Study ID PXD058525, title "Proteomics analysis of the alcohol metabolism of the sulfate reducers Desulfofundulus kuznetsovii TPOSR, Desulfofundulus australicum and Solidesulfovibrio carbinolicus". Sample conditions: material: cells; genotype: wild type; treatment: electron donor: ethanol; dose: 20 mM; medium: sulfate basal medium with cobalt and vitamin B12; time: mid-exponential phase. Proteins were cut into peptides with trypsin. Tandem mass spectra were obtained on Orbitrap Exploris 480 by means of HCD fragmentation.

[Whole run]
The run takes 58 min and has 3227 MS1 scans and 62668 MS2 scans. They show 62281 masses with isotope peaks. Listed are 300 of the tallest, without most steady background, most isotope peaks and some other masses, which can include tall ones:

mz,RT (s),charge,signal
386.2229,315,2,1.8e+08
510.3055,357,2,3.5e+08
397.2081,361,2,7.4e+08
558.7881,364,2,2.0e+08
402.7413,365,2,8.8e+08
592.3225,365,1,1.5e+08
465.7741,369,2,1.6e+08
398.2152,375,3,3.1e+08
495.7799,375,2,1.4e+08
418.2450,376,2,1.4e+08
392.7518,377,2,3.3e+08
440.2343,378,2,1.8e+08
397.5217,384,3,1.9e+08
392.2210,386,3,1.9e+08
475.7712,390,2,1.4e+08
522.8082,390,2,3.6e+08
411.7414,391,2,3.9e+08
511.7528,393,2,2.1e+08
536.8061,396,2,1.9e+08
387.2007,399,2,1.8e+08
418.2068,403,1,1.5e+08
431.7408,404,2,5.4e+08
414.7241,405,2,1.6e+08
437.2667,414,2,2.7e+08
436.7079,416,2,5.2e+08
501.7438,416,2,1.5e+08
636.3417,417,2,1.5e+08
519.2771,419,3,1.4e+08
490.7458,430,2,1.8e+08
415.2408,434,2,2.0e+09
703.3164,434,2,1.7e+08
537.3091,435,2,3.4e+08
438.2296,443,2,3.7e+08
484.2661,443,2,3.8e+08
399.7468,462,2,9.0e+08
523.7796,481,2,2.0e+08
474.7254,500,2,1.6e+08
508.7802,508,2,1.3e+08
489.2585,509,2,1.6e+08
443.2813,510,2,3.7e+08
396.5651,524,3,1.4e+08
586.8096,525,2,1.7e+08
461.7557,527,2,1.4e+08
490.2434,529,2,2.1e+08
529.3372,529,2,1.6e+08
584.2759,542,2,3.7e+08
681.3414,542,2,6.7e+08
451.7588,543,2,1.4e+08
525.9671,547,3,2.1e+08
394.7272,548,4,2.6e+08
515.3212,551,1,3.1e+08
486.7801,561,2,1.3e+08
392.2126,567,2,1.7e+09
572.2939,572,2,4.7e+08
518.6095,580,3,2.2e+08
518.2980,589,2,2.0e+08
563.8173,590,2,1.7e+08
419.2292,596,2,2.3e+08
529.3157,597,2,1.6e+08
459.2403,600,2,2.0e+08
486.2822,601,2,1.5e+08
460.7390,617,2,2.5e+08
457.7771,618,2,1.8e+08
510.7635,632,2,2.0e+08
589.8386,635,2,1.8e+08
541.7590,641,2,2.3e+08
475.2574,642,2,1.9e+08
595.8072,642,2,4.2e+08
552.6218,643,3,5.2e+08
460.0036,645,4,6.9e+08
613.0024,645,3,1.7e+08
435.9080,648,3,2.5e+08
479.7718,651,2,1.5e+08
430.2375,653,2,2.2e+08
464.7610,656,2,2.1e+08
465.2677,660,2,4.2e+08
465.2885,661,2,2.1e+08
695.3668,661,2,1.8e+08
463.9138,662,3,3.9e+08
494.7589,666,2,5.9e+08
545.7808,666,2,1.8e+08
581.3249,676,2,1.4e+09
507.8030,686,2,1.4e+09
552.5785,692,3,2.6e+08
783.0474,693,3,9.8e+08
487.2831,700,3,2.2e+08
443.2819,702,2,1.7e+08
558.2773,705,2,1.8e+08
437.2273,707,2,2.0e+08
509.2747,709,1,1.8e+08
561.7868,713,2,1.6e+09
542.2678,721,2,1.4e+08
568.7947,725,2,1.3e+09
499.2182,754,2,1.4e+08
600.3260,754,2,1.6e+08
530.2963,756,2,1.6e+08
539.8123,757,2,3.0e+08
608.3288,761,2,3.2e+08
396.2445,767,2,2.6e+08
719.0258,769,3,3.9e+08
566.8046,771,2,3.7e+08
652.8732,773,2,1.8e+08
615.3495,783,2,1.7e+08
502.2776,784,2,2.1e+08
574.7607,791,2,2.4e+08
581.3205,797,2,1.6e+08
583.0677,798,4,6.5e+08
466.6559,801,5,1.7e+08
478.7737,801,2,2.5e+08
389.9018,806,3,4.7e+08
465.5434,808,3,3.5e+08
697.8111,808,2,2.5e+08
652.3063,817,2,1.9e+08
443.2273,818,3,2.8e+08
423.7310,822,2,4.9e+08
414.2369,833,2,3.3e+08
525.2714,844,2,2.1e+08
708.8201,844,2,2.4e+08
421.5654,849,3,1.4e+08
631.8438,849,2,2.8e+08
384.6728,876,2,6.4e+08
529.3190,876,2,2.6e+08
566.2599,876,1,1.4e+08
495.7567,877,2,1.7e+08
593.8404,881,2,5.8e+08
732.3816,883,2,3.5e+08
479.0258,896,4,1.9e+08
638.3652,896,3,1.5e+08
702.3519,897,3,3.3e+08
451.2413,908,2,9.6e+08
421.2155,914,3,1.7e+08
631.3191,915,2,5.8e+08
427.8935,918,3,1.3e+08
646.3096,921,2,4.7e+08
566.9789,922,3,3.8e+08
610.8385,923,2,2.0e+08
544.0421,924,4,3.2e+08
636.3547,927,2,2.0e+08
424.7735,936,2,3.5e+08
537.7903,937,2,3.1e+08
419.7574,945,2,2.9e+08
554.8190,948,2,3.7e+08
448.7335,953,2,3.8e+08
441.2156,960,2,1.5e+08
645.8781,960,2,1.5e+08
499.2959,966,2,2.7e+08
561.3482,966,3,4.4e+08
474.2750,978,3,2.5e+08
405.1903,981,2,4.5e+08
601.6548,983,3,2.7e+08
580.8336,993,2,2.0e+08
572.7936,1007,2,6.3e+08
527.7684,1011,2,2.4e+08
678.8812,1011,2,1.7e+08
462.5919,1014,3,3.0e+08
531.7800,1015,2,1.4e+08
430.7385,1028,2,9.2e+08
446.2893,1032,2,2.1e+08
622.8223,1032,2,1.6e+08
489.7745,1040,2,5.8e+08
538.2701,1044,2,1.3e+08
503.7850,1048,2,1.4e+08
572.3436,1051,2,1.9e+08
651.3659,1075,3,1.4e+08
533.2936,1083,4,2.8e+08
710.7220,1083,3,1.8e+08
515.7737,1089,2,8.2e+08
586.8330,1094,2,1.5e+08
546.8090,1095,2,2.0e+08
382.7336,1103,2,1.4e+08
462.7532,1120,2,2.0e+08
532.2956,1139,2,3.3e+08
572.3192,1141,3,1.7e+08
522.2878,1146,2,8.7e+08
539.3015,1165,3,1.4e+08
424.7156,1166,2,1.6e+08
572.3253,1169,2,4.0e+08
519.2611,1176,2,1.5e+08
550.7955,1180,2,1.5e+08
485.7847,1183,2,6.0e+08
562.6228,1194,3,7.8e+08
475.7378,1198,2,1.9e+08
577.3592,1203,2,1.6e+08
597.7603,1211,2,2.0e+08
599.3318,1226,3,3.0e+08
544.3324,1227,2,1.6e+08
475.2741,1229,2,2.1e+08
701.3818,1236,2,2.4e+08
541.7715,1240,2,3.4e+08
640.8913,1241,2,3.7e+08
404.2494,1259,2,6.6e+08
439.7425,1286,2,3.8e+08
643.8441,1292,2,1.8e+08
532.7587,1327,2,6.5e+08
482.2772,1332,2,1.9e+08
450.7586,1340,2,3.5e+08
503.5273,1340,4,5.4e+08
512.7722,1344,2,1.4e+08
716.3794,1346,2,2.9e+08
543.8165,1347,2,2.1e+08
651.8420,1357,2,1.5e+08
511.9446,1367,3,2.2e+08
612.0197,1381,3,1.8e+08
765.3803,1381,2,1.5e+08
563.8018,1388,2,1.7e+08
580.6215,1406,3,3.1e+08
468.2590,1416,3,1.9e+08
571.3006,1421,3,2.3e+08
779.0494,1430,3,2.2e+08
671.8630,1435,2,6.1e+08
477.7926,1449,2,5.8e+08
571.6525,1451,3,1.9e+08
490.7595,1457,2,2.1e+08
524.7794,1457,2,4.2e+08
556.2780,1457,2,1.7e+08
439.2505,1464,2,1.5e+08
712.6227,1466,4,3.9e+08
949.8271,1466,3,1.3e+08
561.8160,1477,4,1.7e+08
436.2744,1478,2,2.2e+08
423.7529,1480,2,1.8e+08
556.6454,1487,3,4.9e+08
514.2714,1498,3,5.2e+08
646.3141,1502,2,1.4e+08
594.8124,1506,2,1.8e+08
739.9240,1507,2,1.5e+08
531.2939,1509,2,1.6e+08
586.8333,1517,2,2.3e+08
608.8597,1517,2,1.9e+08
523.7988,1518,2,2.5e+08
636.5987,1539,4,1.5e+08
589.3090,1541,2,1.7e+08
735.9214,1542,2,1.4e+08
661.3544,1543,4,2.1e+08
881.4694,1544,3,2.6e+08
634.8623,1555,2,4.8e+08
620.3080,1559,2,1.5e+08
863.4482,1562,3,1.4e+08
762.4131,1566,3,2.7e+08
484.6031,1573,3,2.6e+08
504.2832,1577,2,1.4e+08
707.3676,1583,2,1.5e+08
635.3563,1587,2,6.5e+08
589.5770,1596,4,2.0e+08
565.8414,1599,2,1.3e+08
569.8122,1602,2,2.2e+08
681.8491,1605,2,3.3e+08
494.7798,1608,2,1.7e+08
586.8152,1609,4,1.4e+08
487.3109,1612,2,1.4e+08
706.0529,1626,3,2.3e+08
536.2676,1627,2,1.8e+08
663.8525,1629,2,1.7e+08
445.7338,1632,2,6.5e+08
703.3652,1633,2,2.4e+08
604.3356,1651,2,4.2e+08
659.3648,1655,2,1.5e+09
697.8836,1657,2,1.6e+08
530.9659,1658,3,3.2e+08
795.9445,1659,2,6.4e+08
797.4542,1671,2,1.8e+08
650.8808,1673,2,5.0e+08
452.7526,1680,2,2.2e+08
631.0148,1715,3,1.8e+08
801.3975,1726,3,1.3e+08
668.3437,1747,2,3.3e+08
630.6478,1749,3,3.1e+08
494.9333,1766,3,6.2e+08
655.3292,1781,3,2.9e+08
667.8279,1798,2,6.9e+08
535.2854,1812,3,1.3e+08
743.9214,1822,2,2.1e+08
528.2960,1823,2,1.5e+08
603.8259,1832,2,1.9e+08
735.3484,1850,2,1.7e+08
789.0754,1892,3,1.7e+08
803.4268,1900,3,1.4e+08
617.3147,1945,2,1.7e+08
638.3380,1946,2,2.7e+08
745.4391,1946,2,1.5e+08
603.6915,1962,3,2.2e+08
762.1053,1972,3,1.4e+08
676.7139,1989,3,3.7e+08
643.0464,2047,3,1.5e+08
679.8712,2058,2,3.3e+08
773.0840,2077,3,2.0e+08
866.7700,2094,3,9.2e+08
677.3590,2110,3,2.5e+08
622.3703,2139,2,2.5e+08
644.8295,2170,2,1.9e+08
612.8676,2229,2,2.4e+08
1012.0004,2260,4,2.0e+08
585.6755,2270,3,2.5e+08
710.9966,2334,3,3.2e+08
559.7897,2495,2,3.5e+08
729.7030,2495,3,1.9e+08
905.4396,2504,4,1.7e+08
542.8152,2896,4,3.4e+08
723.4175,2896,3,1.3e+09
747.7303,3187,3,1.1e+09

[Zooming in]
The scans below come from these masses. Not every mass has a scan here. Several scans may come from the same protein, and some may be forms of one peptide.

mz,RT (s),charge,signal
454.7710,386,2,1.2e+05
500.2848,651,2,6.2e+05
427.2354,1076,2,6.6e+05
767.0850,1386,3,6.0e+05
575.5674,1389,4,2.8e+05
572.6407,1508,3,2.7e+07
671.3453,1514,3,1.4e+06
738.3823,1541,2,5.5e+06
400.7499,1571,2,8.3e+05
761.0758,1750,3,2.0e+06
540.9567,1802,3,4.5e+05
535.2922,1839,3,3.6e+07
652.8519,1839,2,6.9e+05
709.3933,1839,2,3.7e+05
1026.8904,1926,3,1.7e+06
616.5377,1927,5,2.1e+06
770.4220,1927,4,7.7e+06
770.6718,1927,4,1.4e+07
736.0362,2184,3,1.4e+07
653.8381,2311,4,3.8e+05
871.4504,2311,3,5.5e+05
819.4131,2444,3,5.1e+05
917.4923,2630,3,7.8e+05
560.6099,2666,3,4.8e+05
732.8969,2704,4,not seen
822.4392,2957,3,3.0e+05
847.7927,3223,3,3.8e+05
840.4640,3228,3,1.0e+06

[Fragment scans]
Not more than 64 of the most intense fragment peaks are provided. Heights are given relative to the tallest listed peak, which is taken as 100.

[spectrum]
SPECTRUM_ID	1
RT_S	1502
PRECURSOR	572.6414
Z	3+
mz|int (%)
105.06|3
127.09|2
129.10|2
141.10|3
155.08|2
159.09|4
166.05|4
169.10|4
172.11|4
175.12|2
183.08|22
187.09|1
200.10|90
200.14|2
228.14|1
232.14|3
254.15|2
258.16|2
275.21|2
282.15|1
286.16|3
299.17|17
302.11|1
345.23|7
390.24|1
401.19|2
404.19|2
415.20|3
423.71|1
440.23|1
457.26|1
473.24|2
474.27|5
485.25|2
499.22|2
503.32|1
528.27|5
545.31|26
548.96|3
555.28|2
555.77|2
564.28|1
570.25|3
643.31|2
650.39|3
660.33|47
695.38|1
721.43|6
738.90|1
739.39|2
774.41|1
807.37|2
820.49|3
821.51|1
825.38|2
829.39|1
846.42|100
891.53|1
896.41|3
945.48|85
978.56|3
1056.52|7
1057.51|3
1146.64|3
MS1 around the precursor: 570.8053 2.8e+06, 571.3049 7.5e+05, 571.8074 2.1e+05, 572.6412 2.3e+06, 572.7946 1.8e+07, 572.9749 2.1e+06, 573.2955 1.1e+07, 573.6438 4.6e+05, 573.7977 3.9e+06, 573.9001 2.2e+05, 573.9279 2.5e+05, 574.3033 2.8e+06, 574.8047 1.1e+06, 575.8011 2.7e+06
Candidate: APASGDAPASAVAFLDKK [90%]
Protein: Lipoprotein (C3Y92_10755, A0A4P6HM36, Solidesulfovibrio carbinolicus)
Marked peaks: 129.10 [y1-H2O], 141.10 [a2], 169.10 [b2], 275.21 [y2], 390.24 [y3], 499.22 [b6], 503.32 [y4], 548.96 [y17+++], 570.25 [b7], 650.39 [y5], 695.38 [y14++], 721.43 [y6], 738.90 [y15++], 774.41 [y16++], 807.37 [b10-H2O], 820.49 [y7], 825.38 [b10], 891.53 [y8], 896.41 [b11], 978.56 [y9], 1146.64 [y11]
Likely co-fragmented peptide: AQVWDAELGR (2+), giving 175.12 [y1], 200.10 [b2], 232.14 [y2], 299.17 [b3], 345.23 [y3], 474.27 [y4], 485.25 [b4], 545.31 [y5], 660.33 [y6], 846.42 [y7], 945.48 [y8]

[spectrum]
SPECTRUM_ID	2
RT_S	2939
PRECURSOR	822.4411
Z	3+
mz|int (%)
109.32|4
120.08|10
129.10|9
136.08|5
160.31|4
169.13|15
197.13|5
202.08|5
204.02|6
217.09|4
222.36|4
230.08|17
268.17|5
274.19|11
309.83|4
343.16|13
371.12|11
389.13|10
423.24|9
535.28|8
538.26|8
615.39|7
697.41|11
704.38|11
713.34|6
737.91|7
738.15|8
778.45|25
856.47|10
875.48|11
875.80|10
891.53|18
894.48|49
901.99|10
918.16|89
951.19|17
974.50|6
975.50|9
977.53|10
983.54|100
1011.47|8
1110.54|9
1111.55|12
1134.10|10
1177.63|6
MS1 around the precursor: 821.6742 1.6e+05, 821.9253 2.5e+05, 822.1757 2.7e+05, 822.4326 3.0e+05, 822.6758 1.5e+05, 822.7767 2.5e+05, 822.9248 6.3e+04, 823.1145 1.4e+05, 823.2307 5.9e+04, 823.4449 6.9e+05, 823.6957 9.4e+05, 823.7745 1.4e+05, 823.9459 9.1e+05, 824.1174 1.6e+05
Candidate: DGSEIGATKPASVDFVLYLIDVR [60%]
Protein: Lipoprotein (C3Y92_10755, A0A4P6HM36, Solidesulfovibrio carbinolicus), if the peptide is right
Marked peaks: 120.08 [F immonium], 136.08 [Y immonium], 274.19 [y2], 371.12 [b4-H2O], 389.13 [b4], 615.39 [y5], 778.45 [y6], 891.53 [y7]

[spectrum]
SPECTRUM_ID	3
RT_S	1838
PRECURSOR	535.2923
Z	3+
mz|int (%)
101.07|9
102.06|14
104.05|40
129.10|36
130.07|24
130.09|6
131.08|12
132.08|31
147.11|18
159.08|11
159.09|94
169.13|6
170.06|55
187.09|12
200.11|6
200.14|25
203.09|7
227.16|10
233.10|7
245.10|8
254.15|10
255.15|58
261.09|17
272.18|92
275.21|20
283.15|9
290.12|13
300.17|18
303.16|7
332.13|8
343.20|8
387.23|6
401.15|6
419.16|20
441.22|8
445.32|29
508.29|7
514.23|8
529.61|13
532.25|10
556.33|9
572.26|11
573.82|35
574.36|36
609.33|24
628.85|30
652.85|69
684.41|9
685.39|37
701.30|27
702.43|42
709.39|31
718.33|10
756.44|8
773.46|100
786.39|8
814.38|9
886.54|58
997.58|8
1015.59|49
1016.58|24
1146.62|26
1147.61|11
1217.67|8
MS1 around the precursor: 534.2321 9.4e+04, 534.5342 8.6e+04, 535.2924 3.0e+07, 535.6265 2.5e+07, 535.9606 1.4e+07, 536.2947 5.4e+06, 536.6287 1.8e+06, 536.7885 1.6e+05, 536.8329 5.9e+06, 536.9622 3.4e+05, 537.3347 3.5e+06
Candidate: WLSAMELAQEGLKK [99%]
Protein: Lipoprotein (C3Y92_10755, A0A4P6HM36, Solidesulfovibrio carbinolicus)
Marked peaks: 101.07 [Q immonium], 102.06 [E immonium], 104.05 [M immonium], 129.10 [y1-H2O], 130.09 [y1-NH3], 131.08 [int SA-CO], 147.11 [y1], 159.08 [int SA], 159.09 [W immonium], 200.11 [int AQ], 203.09 [int AM], 233.10 [int ME-CO], 261.09 [int ME], 272.18 [a2], 275.21 [y2], 290.12 [int SAM], 300.17 [b2], 332.13 [int AME], 343.20 [y6-NH3++], 387.23 [y7++], 419.16 [int SAME], 445.32 [y4], 508.29 [y9++], 529.61 [parent-NH3+++], 573.82 [y10++], 574.36 [y5], 609.33 [y11++], 652.85 [y12++], 684.41 [y6-H2O], 685.39 [y6-NH3], 702.43 [y6], 709.39 [y13++], 718.33 [b6], 773.46 [y7], 886.54 [y8], 997.58 [y9-H2O], 1015.59 [y9], 1146.62 [y10], 1217.67 [y11]

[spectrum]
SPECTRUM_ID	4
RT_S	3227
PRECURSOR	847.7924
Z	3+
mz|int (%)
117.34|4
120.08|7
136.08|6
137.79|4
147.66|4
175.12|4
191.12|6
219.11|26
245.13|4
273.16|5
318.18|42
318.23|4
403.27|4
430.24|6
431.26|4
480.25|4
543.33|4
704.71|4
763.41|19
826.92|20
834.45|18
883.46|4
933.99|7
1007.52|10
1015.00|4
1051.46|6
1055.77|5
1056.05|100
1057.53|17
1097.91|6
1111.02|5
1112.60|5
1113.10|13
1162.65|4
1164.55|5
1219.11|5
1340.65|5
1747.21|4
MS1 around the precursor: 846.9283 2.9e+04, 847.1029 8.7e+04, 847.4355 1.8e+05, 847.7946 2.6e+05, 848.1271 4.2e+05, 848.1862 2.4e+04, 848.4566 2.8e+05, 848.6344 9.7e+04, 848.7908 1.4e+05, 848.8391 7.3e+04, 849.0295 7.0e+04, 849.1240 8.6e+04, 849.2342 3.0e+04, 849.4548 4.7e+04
Candidate: FAVLPFTIPATDADLLAGYLPSAR + a sodium ion in place of a proton (+21.982 Da) (site open) [90%]
Protein: Lipoprotein (C3Y92_10755, A0A4P6HM36, Solidesulfovibrio carbinolicus)
Marked peaks: 120.08 [F immonium], 136.08 [Y immonium], 175.12 [y1], 191.12 [a2], 219.11 [b2], 245.13 [int PF], 318.18 [b3], 430.24 [y4], 543.33 [y5], 763.41 [y7], 826.92 [y16++], 834.45 [y8], 883.46 [y17++], 933.99 [y18++], 1007.52 [y19++], 1056.05 [y20++], 1112.60 [y21++]

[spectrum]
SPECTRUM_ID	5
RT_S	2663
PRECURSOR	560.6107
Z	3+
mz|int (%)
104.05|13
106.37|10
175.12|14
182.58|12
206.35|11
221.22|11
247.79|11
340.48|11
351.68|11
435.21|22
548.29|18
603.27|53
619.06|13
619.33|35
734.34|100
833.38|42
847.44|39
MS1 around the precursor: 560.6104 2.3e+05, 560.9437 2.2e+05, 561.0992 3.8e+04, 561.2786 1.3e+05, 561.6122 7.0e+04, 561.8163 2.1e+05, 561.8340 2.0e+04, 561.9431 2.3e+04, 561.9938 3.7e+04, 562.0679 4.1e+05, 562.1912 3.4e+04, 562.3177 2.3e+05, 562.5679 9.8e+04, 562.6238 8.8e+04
Candidate: HNFGFMVLDALMER [99%]
Protein: Peptidyl-tRNA hydrolase (pth, A0A4P6HM29, Solidesulfovibrio carbinolicus)
Marked peaks: 104.05 [M immonium], 175.12 [y1], 435.21 [y3], 548.29 [y4], 603.27 [b5], 619.33 [y5], 833.38 [b7], 847.44 [y7]

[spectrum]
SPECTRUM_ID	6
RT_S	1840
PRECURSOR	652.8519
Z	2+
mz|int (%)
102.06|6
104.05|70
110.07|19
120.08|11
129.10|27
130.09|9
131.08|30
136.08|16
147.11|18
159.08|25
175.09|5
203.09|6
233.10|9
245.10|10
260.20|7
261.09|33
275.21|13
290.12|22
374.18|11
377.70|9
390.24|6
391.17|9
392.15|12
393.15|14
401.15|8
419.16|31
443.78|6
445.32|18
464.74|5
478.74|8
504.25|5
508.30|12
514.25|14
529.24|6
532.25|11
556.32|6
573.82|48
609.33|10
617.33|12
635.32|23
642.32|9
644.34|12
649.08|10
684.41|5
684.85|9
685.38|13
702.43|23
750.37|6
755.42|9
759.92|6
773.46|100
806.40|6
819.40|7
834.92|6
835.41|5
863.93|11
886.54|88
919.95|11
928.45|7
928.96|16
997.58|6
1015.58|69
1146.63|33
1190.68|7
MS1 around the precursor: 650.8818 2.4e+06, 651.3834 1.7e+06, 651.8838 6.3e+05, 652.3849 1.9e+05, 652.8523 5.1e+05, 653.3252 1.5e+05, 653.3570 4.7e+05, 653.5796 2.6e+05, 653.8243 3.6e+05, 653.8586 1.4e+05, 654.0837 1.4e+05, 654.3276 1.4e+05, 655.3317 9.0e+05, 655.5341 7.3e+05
Compared with scan 3, the neutral mass is about 299.17 Da lighter. The two peak together, so the shorter may have broken off the longer in the ion source. Recurring here: scan 3's y6, y7, y8, y9, y9++, y10, y10++ and y11++. Shifted by that mass: scan 3's b6 to 419.16 (b4 here).
Candidate: SAMELAQEGLKK [99%]
Protein: Lipoprotein (C3Y92_10755, A0A4P6HM36, Solidesulfovibrio carbinolicus)
Marked peaks: 102.06 [E immonium], 104.05 [M immonium], 129.10 [y1-H2O], 130.09 [y1-NH3], 131.08 [a2], 147.11 [y1], 159.08 [b2], 175.09 [int AM-CO], 203.09 [int AM], 233.10 [int ME-CO], 261.09 [int ME], 275.21 [y2], 290.12 [b3], 374.18 [int MEL], 391.17 [a4], 401.15 [b4-H2O], 419.16 [b4], 443.78 [y8++], 445.32 [y4], 504.25 [a5], 508.30 [y9++], 532.25 [b5], 573.82 [y10++], 609.33 [y11++], 644.34 [parent-NH3++], 684.41 [y6-H2O], 702.43 [y6], 773.46 [y7], 886.54 [y8], 997.58 [y9-H2O], 1015.58 [y9], 1146.63 [y10]

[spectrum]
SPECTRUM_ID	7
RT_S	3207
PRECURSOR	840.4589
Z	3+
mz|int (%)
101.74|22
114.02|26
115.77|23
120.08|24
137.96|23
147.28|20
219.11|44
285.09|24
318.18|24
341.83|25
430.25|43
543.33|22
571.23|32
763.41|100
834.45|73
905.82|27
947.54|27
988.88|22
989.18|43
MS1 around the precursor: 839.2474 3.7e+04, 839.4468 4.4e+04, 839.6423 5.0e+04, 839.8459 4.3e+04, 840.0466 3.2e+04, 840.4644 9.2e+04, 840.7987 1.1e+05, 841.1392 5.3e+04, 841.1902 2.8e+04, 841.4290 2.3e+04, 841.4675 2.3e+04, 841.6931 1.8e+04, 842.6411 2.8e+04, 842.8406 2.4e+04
Relative to scan 4, this peptide measures about 22.00 Da lighter. Shared peaks include scan 4's b2, b3, y4, y5, y7 and y8.
Candidate: FAVLPFTIPATDADLLAGYLPSAR [90%]
Protein: Lipoprotein (C3Y92_10755, A0A4P6HM36, Solidesulfovibrio carbinolicus)
Marked peaks: 120.08 [F immonium], 219.11 [b2], 318.18 [b3], 430.25 [y4], 543.33 [y5], 763.41 [y7], 834.45 [y8], 947.54 [y9]

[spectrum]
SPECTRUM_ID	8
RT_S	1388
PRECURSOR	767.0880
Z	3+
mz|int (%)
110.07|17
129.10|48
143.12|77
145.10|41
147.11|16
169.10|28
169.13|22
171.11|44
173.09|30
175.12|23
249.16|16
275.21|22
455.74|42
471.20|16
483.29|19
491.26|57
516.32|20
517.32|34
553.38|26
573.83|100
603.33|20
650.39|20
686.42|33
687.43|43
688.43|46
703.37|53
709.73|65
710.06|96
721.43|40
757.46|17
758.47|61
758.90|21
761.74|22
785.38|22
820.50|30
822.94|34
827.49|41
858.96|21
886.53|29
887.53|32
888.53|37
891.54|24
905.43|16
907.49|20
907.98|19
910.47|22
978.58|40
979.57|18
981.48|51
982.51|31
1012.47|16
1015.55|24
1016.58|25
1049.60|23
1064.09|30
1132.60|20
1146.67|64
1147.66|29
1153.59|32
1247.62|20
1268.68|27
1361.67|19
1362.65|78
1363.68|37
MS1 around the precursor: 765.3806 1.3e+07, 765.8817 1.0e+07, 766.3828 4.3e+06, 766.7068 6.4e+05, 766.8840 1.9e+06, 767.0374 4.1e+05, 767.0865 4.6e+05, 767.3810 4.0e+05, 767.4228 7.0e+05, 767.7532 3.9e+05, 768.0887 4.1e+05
Against scan 1, the neutral mass is about 583.34 Da heavier. Shared peaks include that scan's y2, y5, y6, y7, y8 and y9. Shifted by that mass: that scan's b7 to 1153.59 (b13 here).
Candidate: TAPVSKAPASGDAPASAVAFLDKK [99%]
Protein: Lipoprotein (C3Y92_10755, A0A4P6HM36, Solidesulfovibrio carbinolicus)
Marked peaks: 129.10 [y1-H2O], 145.10 [a2], 147.11 [y1], 173.09 [b2], 275.21 [y2], 483.29 [int PVSKA], 573.83 [y11++], 650.39 [y5], 709.73 [y22+++], 710.06 [y22+++ isotope], 721.43 [y6], 820.50 [y7], 822.94 [y17++], 891.54 [y8], 978.58 [y9], 1015.55 [y21++], 1049.60 [y10], 1064.09 [y22++], 1146.67 [y11], 1153.59 [b13]

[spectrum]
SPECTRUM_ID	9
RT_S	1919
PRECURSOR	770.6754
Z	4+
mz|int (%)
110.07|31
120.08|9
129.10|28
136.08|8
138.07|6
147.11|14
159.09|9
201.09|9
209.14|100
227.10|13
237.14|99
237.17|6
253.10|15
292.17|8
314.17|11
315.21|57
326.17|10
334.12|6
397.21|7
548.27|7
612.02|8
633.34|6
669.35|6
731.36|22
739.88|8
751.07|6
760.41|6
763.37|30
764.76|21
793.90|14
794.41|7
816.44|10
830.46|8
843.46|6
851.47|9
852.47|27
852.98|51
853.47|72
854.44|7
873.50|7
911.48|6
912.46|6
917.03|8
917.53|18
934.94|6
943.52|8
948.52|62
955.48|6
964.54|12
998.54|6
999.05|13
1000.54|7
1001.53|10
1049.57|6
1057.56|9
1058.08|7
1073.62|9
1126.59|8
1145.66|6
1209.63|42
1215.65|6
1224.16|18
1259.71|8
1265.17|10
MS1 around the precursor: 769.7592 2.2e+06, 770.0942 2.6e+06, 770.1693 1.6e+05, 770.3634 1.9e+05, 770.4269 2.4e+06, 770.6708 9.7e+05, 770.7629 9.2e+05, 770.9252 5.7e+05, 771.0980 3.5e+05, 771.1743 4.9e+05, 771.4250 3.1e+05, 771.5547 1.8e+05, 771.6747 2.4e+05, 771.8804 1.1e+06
Candidate: HVPEVAPVHLDAALEQDLAGAKQQFVPAK picked at isotope +1 [50%]
Protein: Lipoprotein (C3Y92_10755, A0A4P6HM36, Solidesulfovibrio carbinolicus), if the peptide is right
Marked peaks: 110.07 [H immonium], 120.08 [F immonium], 129.10 [y1-H2O], 147.11 [y1], 209.14 [a2], 237.14 [b2], 314.17 [int ALE], 315.21 [y3], 326.17 [int VPE], 397.21 [int PEVA], 633.34 [b6], 669.35 [b19+++], 948.52 [b9-H2O], 1000.54 [y19++], 1073.62 [y10]

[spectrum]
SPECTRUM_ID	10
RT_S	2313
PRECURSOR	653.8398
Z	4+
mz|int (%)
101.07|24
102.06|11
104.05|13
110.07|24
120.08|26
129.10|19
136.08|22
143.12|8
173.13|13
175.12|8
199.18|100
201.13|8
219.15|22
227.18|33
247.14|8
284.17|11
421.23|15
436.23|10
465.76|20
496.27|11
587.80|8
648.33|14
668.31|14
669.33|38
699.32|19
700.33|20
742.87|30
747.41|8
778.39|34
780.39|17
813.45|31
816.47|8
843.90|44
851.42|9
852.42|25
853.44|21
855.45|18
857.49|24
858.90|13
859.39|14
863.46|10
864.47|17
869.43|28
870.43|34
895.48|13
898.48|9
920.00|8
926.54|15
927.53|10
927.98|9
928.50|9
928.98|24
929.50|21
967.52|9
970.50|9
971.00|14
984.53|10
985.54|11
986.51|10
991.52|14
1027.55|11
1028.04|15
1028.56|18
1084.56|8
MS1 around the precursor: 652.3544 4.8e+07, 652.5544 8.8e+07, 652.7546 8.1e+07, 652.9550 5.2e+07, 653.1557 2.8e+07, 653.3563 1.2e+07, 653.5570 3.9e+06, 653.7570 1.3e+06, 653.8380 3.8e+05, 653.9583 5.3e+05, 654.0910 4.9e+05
Candidate: KVTAAAVDGIMAFYEDGLETAQRR [90%]
Protein: Peptidyl-tRNA hydrolase (pth, A0A4P6HM29, Solidesulfovibrio carbinolicus)
Marked peaks: 101.07 [Q immonium], 102.06 [E immonium], 104.05 [M immonium], 120.08 [F immonium], 136.08 [Y immonium], 175.12 [y1], 465.76 [y8++], 587.80 [y10++], 669.33 [y11++], 742.87 [y12++], 778.39 [y13++], 813.45 [b9], 843.90 [y14++], 870.43 [b17++], 926.54 [b10], 1027.55 [y9-H2O]

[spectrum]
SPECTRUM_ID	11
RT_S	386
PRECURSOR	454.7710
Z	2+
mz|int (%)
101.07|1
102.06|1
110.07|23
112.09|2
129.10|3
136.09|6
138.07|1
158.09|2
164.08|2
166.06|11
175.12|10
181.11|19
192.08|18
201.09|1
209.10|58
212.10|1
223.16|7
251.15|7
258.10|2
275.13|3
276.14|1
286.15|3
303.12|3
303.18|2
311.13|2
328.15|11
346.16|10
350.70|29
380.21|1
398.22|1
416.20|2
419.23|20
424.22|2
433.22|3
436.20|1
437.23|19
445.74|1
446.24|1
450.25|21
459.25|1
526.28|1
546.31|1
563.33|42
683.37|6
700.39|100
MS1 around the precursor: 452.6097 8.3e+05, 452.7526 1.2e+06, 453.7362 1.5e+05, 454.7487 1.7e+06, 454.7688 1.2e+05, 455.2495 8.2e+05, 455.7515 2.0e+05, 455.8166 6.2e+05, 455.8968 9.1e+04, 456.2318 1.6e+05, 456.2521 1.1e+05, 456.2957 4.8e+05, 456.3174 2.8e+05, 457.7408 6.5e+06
Candidate: unidentified

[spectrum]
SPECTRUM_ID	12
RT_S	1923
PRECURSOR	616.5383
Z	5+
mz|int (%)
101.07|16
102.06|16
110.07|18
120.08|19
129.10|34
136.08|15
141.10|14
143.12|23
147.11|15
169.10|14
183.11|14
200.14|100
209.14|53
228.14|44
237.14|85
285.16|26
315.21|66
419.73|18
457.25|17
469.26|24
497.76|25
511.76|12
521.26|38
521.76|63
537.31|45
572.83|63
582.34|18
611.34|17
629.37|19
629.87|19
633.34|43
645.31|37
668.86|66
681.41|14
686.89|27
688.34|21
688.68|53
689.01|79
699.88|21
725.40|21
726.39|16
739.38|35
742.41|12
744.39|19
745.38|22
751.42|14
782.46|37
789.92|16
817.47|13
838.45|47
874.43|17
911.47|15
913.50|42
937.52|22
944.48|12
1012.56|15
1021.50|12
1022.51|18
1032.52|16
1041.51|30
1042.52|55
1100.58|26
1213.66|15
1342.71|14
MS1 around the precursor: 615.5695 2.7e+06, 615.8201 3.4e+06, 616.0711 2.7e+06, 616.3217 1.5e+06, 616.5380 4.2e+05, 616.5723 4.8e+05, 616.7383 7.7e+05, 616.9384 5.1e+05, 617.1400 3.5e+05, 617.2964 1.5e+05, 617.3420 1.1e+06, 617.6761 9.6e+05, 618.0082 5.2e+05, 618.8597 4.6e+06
Candidate: HVPEVAPVHLDAALEQDLAGAKQQFVPAK [90%]
Protein: Lipoprotein (C3Y92_10755, A0A4P6HM36, Solidesulfovibrio carbinolicus)
Marked peaks: 101.07 [Q immonium], 102.06 [E immonium], 110.07 [H immonium], 120.08 [F immonium], 129.10 [y1-H2O], 147.11 [y1], 200.14 [y2-H2O], 209.14 [a2], 237.14 [b2], 315.21 [y3], 537.31 [y10++], 572.83 [y11++], 629.37 [y12++], 629.87 [y12++ isotope], 633.34 [b6], 668.86 [b13++], 686.89 [y13++], 725.40 [b14++], 742.41 [y14-NH3++], 789.92 [b15++], 817.47 [y7], 911.47 [b17++]
Likely co-fragmented peptide: EGRPAVEVVMTVLHAGGK (3+), giving 582.34 [y6], 681.41 [y7], 739.38 [b7], 782.46 [y8], 838.45 [b8], 913.50 [y9], 937.52 [b9]

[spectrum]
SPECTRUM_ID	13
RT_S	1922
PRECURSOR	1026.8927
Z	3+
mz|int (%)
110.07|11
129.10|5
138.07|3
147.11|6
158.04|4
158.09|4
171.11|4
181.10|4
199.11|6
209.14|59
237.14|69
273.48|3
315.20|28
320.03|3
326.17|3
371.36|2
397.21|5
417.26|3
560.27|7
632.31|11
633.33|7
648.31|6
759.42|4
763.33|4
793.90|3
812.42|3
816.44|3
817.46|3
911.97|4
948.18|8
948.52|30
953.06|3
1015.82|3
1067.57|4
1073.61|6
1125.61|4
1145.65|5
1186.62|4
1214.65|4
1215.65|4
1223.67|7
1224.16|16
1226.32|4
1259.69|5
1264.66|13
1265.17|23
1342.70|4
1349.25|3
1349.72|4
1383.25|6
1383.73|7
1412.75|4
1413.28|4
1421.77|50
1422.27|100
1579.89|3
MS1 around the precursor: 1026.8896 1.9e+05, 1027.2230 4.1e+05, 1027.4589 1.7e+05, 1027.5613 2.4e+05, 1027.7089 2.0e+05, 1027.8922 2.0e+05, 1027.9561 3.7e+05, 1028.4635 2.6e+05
Same neutral mass as scan 12, in a different charge state and at about the same time. The peaks in common include that scan's b2, b6, y1, y3 and y7.
Candidate: HVPEVAPVHLDAALEQDLAGAKQQFVPAK [90%]
Protein: Lipoprotein (C3Y92_10755, A0A4P6HM36, Solidesulfovibrio carbinolicus)
Marked peaks: 110.07 [H immonium], 129.10 [y1-H2O], 147.11 [y1], 171.11 [int VA], 209.14 [a2], 237.14 [b2], 315.20 [y3], 326.17 [int VPE], 397.21 [int PEVA], 633.33 [b6], 817.46 [y7], 948.18 [y27+++], 948.52 [b9-H2O], 1067.57 [b21++], 1073.61 [y10], 1125.61 [y21++], 1186.62 [b23-H2O++], 1214.65 [y23-H2O++], 1223.67 [y23++], 1224.16 [y23++ isotope], 1259.69 [b24++], 1412.75 [y27-H2O++], 1413.28 [y27-NH3++], 1421.77 [y27++], 1422.27 [b27-H2O++]

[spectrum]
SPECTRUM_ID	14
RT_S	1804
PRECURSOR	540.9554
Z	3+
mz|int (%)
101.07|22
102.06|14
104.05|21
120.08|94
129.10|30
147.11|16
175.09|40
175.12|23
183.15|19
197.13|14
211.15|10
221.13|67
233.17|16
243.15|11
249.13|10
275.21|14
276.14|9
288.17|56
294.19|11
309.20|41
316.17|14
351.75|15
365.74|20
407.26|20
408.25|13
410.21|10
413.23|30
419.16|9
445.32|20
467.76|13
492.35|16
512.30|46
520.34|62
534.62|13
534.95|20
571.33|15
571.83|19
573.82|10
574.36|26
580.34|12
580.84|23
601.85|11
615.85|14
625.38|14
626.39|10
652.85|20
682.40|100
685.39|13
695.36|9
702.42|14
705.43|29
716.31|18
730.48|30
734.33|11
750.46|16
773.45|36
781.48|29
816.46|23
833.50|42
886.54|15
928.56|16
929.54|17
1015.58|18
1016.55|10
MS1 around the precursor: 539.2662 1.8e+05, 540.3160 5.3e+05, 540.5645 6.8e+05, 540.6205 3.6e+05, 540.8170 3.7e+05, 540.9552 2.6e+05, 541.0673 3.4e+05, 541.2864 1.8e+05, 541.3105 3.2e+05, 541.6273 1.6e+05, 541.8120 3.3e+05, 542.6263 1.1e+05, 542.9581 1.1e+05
Candidate: W(+15.99)LSAMELAQEGLKK picked at isotope +1 [99%]
Protein: Lipoprotein (C3Y92_10755, A0A4P6HM36, Solidesulfovibrio carbinolicus)
Marked peaks: 101.07 [Q immonium], 102.06 [E immonium], 104.05 [M immonium], 129.10 [y1-H2O], 147.11 [y1], 175.09 [a1], 275.21 [y2], 288.17 [a2], 316.17 [b2], 419.16 [int SAME], 445.32 [y4], 534.62 [parent-H2O+++], 534.95 [parent-NH3+++], 573.82 [y10++], 574.36 [y5], 652.85 [y12++], 685.39 [y6-NH3], 702.42 [y6], 716.31 [b6-H2O], 734.33 [b6], 773.45 [y7], 886.54 [y8], 1015.58 [y9]

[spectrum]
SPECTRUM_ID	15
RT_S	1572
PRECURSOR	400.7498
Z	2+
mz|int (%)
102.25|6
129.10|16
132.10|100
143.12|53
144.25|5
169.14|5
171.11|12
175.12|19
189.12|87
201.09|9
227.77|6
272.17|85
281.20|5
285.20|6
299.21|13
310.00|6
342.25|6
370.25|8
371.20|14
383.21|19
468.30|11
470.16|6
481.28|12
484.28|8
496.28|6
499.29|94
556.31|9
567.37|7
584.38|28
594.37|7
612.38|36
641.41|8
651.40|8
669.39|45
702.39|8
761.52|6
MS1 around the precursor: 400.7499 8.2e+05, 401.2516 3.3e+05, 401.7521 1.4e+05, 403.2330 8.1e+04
Candidate: KGIAELGL [99%]
Protein: Lipoprotein (C3Y92_10755, A0A4P6HM36, Solidesulfovibrio carbinolicus)
Marked peaks: 132.10 [y1], 171.11 [y2-H2O], 189.12 [y2], 201.09 [int AE], 281.20 [b3-H2O], 299.21 [b3], 342.25 [a4], 370.25 [b4], 371.20 [int GIAE], 481.28 [b5-H2O], 484.28 [y5-H2O], 499.29 [b5], 584.38 [a6], 594.37 [b6-H2O], 612.38 [b6], 641.41 [a7], 669.39 [b7]

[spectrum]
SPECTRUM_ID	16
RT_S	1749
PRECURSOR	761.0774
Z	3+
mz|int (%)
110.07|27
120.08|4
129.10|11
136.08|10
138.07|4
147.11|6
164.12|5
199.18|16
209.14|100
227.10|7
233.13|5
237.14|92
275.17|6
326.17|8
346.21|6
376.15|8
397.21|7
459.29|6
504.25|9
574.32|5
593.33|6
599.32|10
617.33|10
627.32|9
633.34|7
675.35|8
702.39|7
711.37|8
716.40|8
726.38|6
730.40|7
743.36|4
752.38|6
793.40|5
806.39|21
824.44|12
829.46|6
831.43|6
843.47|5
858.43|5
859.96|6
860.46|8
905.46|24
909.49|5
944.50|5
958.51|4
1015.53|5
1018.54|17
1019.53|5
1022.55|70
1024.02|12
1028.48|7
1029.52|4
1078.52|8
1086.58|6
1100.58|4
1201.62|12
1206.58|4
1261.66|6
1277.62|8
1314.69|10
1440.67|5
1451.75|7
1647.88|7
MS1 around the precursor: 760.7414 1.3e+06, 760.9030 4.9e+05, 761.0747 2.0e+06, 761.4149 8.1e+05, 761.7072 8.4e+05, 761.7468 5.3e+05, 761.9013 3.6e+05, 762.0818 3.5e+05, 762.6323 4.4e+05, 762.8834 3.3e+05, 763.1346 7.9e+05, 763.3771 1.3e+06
Candidate: HVPEVAPVHLDAALEQDLAGAK picked at isotope +1 [99%]
Protein: Lipoprotein (C3Y92_10755, A0A4P6HM36, Solidesulfovibrio carbinolicus)
Marked peaks: 110.07 [H immonium], 129.10 [y1-H2O], 147.11 [y1], 209.14 [a2], 227.10 [int PE], 237.14 [b2], 275.17 [y3], 326.17 [int VPE], 346.21 [y4], 397.21 [int PEVA], 459.29 [y5], 574.32 [y6], 593.33 [int PEVAPV], 633.34 [b6], 702.39 [y7], 716.40 [b14-H2O++], 726.38 [y14++], 730.40 [b7], 824.44 [y16++], 829.46 [b8], 831.43 [y8], 859.96 [y17++], 860.46 [y17++ isotope], 909.49 [y18++], 944.50 [y9], 1015.53 [y10], 1022.55 [y20++], 1086.58 [y11], 1201.62 [y12], 1314.69 [y13], 1451.75 [y14], 1647.88 [y16]

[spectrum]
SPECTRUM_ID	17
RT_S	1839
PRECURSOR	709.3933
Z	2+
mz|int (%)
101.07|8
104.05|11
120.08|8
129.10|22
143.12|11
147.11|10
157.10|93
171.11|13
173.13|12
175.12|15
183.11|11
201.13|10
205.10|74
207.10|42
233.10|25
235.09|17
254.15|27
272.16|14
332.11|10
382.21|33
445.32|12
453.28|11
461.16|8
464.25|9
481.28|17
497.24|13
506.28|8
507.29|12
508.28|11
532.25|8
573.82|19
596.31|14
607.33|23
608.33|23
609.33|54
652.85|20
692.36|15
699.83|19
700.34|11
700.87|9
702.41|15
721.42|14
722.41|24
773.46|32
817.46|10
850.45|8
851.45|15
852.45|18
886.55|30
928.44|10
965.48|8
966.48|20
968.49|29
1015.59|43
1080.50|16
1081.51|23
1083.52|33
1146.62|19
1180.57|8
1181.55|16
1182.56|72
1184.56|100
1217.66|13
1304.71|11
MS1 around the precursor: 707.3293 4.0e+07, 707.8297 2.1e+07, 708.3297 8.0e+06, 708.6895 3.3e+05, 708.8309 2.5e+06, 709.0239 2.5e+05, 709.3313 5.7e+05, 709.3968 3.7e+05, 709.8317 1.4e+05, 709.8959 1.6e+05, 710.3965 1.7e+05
Compared with scan 6, the neutral mass is about 113.08 Da heavier. The peaks in common include scan 6's y6, y7, y8, y9, y9++, y10, y10++ and y11++. Moved by the same mass: that scan's b2 to 272.16 (b3 here), b4 to 532.25 (b5 here).
Candidate: LSAMELAQEGLKK [99%]
Protein: Lipoprotein (C3Y92_10755, A0A4P6HM36, Solidesulfovibrio carbinolicus)
Marked peaks: 101.07 [Q immonium], 104.05 [M immonium], 129.10 [y1-H2O], 147.11 [y1], 173.13 [a2], 183.11 [b2-H2O], 201.13 [b2], 254.15 [b3-H2O], 272.16 [b3], 445.32 [y4], 508.28 [y9++], 532.25 [b5], 573.82 [y10++], 609.33 [y11++], 652.85 [y12++], 700.87 [parent-NH3++], 702.41 [y6], 773.46 [y7], 886.55 [y8], 1015.59 [y9], 1146.62 [y10], 1217.66 [y11], 1304.71 [y12]

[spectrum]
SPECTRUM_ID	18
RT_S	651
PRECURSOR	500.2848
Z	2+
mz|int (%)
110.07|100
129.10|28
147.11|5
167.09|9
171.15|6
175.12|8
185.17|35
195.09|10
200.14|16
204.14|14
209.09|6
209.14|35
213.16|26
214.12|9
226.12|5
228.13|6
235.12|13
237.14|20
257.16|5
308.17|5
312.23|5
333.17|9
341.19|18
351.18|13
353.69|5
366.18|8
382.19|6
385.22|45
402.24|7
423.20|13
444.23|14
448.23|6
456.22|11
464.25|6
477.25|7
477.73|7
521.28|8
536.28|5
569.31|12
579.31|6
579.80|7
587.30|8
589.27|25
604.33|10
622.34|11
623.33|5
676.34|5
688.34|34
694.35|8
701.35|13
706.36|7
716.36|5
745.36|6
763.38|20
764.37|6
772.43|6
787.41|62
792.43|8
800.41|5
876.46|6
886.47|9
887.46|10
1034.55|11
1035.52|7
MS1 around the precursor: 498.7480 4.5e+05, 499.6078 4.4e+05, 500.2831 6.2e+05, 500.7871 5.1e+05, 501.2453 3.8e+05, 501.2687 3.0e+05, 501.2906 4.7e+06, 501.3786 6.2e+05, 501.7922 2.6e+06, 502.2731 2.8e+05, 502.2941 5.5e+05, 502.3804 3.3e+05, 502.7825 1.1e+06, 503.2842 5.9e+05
Candidate: IVVVNNEGR [98%]
Protein: Hydrolase (C3Y92_01010, A0A4V0YRD3, Solidesulfovibrio carbinolicus)
Marked peaks: 175.12 [y1], 185.17 [a2], 213.16 [b2], 312.23 [b3], 589.27 [y5], 688.34 [y6], 787.41 [y7], 886.47 [y8]

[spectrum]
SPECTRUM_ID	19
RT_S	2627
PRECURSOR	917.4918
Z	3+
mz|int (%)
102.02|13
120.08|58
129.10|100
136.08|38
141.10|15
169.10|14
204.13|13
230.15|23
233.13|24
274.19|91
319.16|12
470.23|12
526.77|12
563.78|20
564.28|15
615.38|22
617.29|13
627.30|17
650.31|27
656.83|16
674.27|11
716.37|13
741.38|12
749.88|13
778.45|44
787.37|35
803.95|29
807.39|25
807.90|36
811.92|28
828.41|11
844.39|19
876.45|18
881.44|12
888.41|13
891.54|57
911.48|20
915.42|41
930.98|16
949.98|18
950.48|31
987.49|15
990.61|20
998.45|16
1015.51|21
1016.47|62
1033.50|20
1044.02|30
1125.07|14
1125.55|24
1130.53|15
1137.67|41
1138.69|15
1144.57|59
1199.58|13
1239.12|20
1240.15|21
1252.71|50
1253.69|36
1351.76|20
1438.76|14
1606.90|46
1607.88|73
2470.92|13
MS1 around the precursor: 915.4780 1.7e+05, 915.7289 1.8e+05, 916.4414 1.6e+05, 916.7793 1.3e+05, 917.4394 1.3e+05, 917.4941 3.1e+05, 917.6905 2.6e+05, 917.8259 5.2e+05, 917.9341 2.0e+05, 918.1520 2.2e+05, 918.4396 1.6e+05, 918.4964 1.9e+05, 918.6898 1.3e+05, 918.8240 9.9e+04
Candidate: ERDGSEIGATKPASVDFVLYLIDVR [99%]
Protein: Lipoprotein (C3Y92_10755, A0A4P6HM36, Solidesulfovibrio carbinolicus)
Marked peaks: 120.08 [F immonium], 136.08 [Y immonium], 141.10 [int PA-CO], 169.10 [int PA], 230.15 [int TK], 274.19 [y2], 470.23 [int PASVD], 563.78 [b11-H2O++], 564.28 [b11-NH3++], 615.38 [y5], 617.29 [int PASVDF], 656.83 [b13++], 674.27 [b6], 749.88 [b15++], 778.45 [y6], 787.37 [b7], 803.95 [y14++], 807.39 [b16++], 807.90 [b16++ isotope], 844.39 [b8], 891.54 [y7], 911.48 [parent-H2O+++], 915.42 [b9], 990.61 [y8], 998.45 [b10-H2O], 1016.47 [b10], 1125.07 [b21++], 1137.67 [y9], 1144.57 [b11], 1239.12 [b23++], 1252.71 [y10], 1351.76 [y11], 1606.90 [y14]

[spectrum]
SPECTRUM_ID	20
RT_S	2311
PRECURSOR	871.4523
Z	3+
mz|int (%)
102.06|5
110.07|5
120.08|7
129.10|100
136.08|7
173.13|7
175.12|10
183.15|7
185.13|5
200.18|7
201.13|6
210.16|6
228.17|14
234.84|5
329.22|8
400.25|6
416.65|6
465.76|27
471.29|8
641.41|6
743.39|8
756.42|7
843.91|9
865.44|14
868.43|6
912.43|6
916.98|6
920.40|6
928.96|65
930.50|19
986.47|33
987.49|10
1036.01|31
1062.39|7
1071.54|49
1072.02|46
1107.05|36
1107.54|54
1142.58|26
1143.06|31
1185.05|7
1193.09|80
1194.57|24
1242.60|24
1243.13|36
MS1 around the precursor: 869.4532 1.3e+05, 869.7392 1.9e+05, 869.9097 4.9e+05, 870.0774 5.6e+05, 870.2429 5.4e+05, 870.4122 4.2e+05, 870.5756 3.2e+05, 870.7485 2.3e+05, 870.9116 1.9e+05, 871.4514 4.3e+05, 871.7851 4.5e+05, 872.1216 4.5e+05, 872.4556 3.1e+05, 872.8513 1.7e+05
The same neutral mass as scan 10, at another charge and at about the same time. The peaks in common include that scan's y1, y8++ and y14++.
Candidate: KVTAAAVDGIMAFYEDGLETAQRR [90%]
Protein: Peptidyl-tRNA hydrolase (pth, A0A4P6HM29, Solidesulfovibrio carbinolicus)
Marked peaks: 102.06 [E immonium], 120.08 [F immonium], 136.08 [Y immonium], 173.13 [int VT-CO], 175.12 [y1], 200.18 [a2], 201.13 [int VT], 210.16 [b2-H2O], 228.17 [b2], 329.22 [b3], 400.25 [b4], 465.76 [y8++], 471.29 [b5], 641.41 [b7], 743.39 [y6-NH3], 756.42 [b8], 843.91 [y14++], 865.44 [parent-H2O+++], 928.96 [y16++], 930.50 [y8], 986.47 [y17++], 1036.01 [y18++], 1071.54 [y19++], 1107.05 [y20++], 1107.54 [y20++ isotope], 1142.58 [y21++], 1193.09 [y22++], 1242.60 [y23++]

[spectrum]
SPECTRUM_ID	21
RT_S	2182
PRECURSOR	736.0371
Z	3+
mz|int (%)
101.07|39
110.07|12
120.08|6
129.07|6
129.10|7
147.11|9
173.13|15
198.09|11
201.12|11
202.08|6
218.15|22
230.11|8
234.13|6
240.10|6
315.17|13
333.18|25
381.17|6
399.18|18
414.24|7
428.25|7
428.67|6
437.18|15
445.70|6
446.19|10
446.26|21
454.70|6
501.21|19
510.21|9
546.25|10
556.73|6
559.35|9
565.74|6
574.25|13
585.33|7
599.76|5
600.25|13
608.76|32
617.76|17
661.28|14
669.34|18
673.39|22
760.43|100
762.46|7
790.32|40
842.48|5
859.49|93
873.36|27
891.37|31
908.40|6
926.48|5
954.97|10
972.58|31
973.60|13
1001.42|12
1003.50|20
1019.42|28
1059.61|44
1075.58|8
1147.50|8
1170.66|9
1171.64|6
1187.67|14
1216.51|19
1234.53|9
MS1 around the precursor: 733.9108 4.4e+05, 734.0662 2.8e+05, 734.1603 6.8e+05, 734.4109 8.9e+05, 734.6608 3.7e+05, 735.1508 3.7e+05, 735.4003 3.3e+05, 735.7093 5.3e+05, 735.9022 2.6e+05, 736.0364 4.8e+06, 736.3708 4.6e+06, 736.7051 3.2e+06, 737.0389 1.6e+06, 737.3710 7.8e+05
Candidate: NFHFDETQQSLVSNILDAK [99%]
Protein: Lipoprotein (C3Y92_10755, A0A4P6HM36, Solidesulfovibrio carbinolicus)
Marked peaks: 101.07 [Q immonium], 110.07 [H immonium], 120.08 [F immonium], 129.10 [y1-H2O], 147.11 [y1], 201.12 [y2-NH3], 202.08 [int SN], 218.15 [y2], 230.11 [int TQ], 234.13 [a2], 315.17 [y3-H2O], 333.18 [y3], 381.17 [b3-H2O], 399.18 [b3], 414.24 [int LVSN], 428.25 [y4-H2O], 437.18 [b7-H2O++], 446.19 [b7++], 446.26 [y4], 501.21 [b8-H2O++], 510.21 [b8++], 546.25 [b4], 559.35 [y5], 565.74 [b9-NH3++], 574.25 [b9++], 585.33 [y11-H2O++], 608.76 [b10-H2O++], 617.76 [b10++], 661.28 [b5], 673.39 [y6], 760.43 [y7], 790.32 [b6], 842.48 [y8-NH3], 859.49 [y8], 873.36 [b7-H2O], 891.37 [b7], 972.58 [y9], 1001.42 [b8-H2O], 1019.42 [b8], 1059.61 [y10], 1147.50 [b9], 1170.66 [y11-NH3], 1187.67 [y11], 1216.51 [b10-H2O], 1234.53 [b10]

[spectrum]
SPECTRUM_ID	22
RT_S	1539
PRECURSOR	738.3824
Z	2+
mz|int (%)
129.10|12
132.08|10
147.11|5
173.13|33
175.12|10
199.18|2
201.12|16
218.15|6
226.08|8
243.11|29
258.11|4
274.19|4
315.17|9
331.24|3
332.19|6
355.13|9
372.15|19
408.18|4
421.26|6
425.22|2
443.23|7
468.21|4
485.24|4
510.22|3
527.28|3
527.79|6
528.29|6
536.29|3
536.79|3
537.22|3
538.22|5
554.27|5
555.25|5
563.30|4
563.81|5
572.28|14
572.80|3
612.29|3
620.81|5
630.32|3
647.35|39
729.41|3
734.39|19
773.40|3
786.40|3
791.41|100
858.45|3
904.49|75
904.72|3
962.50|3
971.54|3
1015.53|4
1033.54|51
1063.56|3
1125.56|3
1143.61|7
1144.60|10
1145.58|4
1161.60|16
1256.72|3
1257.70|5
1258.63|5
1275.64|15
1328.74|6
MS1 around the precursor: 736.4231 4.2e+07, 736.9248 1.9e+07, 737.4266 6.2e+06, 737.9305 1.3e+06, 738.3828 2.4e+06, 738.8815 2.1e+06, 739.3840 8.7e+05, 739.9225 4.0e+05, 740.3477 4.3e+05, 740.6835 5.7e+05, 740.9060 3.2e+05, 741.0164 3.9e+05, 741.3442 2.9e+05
Candidate: SINQELGSPEFVR [99%]
Protein: Peptidyl-tRNA hydrolase (pth, A0A4P6HM29, Solidesulfovibrio carbinolicus)
Marked peaks: 173.13 [a2], 175.12 [y1], 201.12 [b2], 243.11 [int NQ], 258.11 [int QE], 274.19 [y2], 315.17 [b3], 372.15 [int NQE], 421.26 [y3], 425.22 [b4-H2O], 443.23 [b4], 485.24 [int INQE], 554.27 [b5-H2O], 630.32 [y5-NH3], 647.35 [y5], 734.39 [y6], 773.40 [y7-H2O], 791.41 [y7], 904.49 [y8], 1015.53 [y9-H2O], 1033.54 [y9], 1161.60 [y10], 1275.64 [y11]

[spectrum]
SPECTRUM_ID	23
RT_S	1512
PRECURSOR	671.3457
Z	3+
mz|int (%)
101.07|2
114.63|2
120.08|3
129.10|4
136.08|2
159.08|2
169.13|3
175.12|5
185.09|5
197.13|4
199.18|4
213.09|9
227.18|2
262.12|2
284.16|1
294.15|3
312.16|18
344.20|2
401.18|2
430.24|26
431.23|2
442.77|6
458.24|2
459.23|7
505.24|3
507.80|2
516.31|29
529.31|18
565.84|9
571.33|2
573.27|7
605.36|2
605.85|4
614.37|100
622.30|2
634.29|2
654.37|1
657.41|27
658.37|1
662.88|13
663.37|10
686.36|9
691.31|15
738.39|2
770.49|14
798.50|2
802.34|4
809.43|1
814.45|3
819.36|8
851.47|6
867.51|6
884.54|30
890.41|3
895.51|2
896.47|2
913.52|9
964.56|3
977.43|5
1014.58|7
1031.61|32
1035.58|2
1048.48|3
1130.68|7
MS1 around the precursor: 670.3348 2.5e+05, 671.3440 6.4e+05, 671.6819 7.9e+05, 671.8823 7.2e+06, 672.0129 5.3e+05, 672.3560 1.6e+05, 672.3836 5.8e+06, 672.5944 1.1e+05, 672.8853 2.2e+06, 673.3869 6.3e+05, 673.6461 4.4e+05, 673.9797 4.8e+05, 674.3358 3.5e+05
Candidate: LIFKDAYLASAQGENSER [90%]
Protein: Uncharacterized protein (C3Y92_11215, A0A4P6HKS0, Solidesulfovibrio carbinolicus)
Marked peaks: 101.07 [Q immonium], 120.08 [F immonium], 136.08 [Y immonium], 175.12 [y1], 199.18 [a2], 227.18 [b2], 401.18 [y7-H2O++], 505.24 [y4], 634.29 [y5], 691.31 [y6], 802.34 [y7-NH3], 819.36 [y7], 851.47 [b7], 890.41 [y8], 964.56 [b8], 977.43 [y9], 1035.58 [b9], 1048.48 [y10]
Likely co-fragmented peptide: DPVFNLKVPASR (2+), giving 213.09 [b2], 312.16 [b3], 430.24 [y4], 459.23 [b4], 529.31 [y5], 573.27 [b5], 657.41 [y6], 686.36 [b6], 770.49 [y7], 814.45 [b7], 884.54 [y8], 913.52 [b8], 1031.61 [y9], 1130.68 [y10]

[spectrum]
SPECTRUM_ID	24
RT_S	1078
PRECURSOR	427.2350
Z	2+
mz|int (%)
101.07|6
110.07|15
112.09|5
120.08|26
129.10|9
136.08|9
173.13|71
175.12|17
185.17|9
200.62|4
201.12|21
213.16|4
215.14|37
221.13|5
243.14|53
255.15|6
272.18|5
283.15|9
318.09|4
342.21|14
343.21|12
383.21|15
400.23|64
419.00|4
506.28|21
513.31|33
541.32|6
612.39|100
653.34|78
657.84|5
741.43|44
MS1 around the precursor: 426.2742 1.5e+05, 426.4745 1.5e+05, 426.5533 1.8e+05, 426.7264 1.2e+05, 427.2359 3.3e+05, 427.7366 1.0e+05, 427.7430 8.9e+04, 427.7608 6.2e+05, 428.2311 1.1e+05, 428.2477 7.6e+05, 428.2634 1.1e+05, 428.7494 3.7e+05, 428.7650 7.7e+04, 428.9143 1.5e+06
Candidate: TVFYAPR [99%]
Protein: Hydrolase (C3Y92_01010, A0A4V0YRD3, Solidesulfovibrio carbinolicus)
Marked peaks: 112.09 [R-NH3 immonium], 120.08 [F immonium], 136.08 [Y immonium], 173.13 [a2], 175.12 [y1], 201.12 [b2], 255.15 [y2-NH3], 272.18 [y2], 343.21 [y3], 506.28 [y4], 653.34 [y5]

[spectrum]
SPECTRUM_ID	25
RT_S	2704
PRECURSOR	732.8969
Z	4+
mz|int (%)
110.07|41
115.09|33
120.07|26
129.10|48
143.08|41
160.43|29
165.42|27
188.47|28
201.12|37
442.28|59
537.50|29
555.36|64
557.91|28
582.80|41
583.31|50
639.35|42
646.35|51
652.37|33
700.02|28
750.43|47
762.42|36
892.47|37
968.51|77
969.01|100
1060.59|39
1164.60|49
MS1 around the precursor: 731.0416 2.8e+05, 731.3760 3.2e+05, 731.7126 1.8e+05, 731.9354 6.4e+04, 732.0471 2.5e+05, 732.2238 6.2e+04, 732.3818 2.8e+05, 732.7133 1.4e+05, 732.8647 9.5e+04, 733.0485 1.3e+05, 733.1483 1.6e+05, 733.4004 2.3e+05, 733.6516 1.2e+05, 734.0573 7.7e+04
Candidate: AALDFYKLAPTDVFVLHDELDLPLGR [90%]
Protein: Peptidyl-tRNA hydrolase (pth, A0A4P6HM29, Solidesulfovibrio carbinolicus)
Marked peaks: 110.07 [H immonium], 115.09 [a2], 143.08 [b2], 442.28 [y4], 555.36 [y5], 582.80 [y10++], 583.31 [y10++ isotope], 639.35 [y11++], 652.37 [y6-H2O], 762.42 [y13++], 968.51 [y17++], 969.01 [y17++ isotope], 1060.59 [y19++], 1164.60 [y10]

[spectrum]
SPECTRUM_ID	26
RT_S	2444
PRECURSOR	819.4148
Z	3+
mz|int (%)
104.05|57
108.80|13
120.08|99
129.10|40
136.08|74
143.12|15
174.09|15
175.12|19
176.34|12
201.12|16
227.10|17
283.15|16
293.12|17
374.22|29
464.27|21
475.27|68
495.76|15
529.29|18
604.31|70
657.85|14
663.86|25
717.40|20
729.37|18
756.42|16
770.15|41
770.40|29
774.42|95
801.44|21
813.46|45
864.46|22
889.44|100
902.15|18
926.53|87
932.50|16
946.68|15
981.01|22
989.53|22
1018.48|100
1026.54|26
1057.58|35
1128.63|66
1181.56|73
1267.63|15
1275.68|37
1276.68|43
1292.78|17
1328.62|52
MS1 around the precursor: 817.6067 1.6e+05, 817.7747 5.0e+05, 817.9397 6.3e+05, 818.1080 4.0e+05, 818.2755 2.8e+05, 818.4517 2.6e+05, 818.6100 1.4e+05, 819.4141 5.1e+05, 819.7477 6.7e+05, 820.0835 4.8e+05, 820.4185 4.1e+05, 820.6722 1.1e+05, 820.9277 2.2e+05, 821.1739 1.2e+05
Relative to scan 10, the neutral mass is about 156.11 Da lighter. The peaks in common include scan 10's b9, b10 and y1.
Candidate: KVTAAAVDGIMAFYEDGLETAQR [99%]
Protein: Peptidyl-tRNA hydrolase (pth, A0A4P6HM29, Solidesulfovibrio carbinolicus)
Marked peaks: 104.05 [M immonium], 120.08 [F immonium], 136.08 [Y immonium], 175.12 [y1], 201.12 [int VT], 293.12 [int YE], 374.22 [y3], 475.27 [y4], 529.29 [b11++], 604.31 [y5], 717.40 [y6], 756.42 [b8], 774.42 [y7], 813.46 [b9], 889.44 [y8], 926.53 [b10], 1018.48 [y9], 1057.58 [b11], 1128.63 [b12], 1181.56 [y10], 1275.68 [b13], 1276.68 [b13 isotope], 1328.62 [y11]

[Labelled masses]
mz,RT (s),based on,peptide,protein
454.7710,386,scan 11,unlabelled,-
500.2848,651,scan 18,IVVVNNEGR,Hydrolase (A0A4V0YRD3)
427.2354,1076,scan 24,TVFYAPR,Hydrolase (A0A4V0YRD3)
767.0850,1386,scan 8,TAPVSKAPASGDAPASAVAFLDKK,Lipoprotein (A0A4P6HM36)
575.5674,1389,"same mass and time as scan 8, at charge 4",TAPVSKAPASGDAPASAVAFLDKK,Lipoprotein (A0A4P6HM36)
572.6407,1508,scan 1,APASGDAPASAVAFLDKK,Lipoprotein (A0A4P6HM36)
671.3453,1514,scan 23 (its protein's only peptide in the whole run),LIFKDAYLASAQGENSER,Uncharacterized protein (A0A4P6HKS0) (rests on one peptide)
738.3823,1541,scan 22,SINQELGSPEFVR,pth
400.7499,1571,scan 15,KGIAELGL,Lipoprotein (A0A4P6HM36)
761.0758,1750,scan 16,HVPEVAPVHLDAALEQDLAGAK picked at isotope +1,Lipoprotein (A0A4P6HM36)
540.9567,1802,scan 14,W(+15.99)LSAMELAQEGLKK picked at isotope +1,Lipoprotein (A0A4P6HM36)
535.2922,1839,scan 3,WLSAMELAQEGLKK,Lipoprotein (A0A4P6HM36)
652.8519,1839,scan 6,SAMELAQEGLKK,Lipoprotein (A0A4P6HM36)
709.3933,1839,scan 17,LSAMELAQEGLKK,Lipoprotein (A0A4P6HM36)
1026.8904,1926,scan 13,HVPEVAPVHLDAALEQDLAGAKQQFVPAK,Lipoprotein (A0A4P6HM36)
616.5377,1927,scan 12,HVPEVAPVHLDAALEQDLAGAKQQFVPAK,Lipoprotein (A0A4P6HM36)
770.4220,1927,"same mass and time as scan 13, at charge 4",HVPEVAPVHLDAALEQDLAGAKQQFVPAK,Lipoprotein (A0A4P6HM36)
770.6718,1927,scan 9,HVPEVAPVHLDAALEQDLAGAKQQFVPAK picked at isotope +1 (only a guess),"Lipoprotein (A0A4P6HM36), if the peptide is right"
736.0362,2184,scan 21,NFHFDETQQSLVSNILDAK,Lipoprotein (A0A4P6HM36)
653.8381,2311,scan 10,KVTAAAVDGIMAFYEDGLETAQRR,pth
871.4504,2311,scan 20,KVTAAAVDGIMAFYEDGLETAQRR,pth
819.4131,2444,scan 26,KVTAAAVDGIMAFYEDGLETAQR,pth
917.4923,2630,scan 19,ERDGSEIGATKPASVDFVLYLIDVR,Lipoprotein (A0A4P6HM36)
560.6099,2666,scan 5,HNFGFMVLDALMER,pth
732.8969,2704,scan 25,AALDFYKLAPTDVFVLHDELDLPLGR,pth
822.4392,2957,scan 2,DGSEIGATKPASVDFVLYLIDVR (uncertain),"Lipoprotein (A0A4P6HM36), if the peptide is right"
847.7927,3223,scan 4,FAVLPFTIPATDADLLAGYLPSAR with a sodium ion in place of a proton (+21.982 Da) (unlocalised),Lipoprotein (A0A4P6HM36)
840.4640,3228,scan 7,FAVLPFTIPATDADLLAGYLPSAR,Lipoprotein (A0A4P6HM36)

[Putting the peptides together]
- Scans 1, 3, 4, 6, 7, 8, 12, 13, 14, 15, 16, 17, 19 and 21: 11 peptides of Lipoprotein (C3Y92_10755, A0A4P6HM36, Solidesulfovibrio carbinolicus). These scans cover residues 26-102, 148-172, 179-197 and 206-226 of its 226 residues. Scans 2 and 9 may belong here too.
- Scans 5, 10, 20, 22, 25 and 26: 5 peptides of Peptidyl-tRNA hydrolase (pth, A0A4P6HM29, Solidesulfovibrio carbinolicus). These scans cover residues 22-35, 89-114, 131-143 and 174-197 of its 211 residues.
- Scans 18 and 24: 2 peptides of Hydrolase (C3Y92_01010, A0A4V0YRD3, Solidesulfovibrio carbinolicus). These scans cover residues 65-71 and 107-115 of its 212 residues.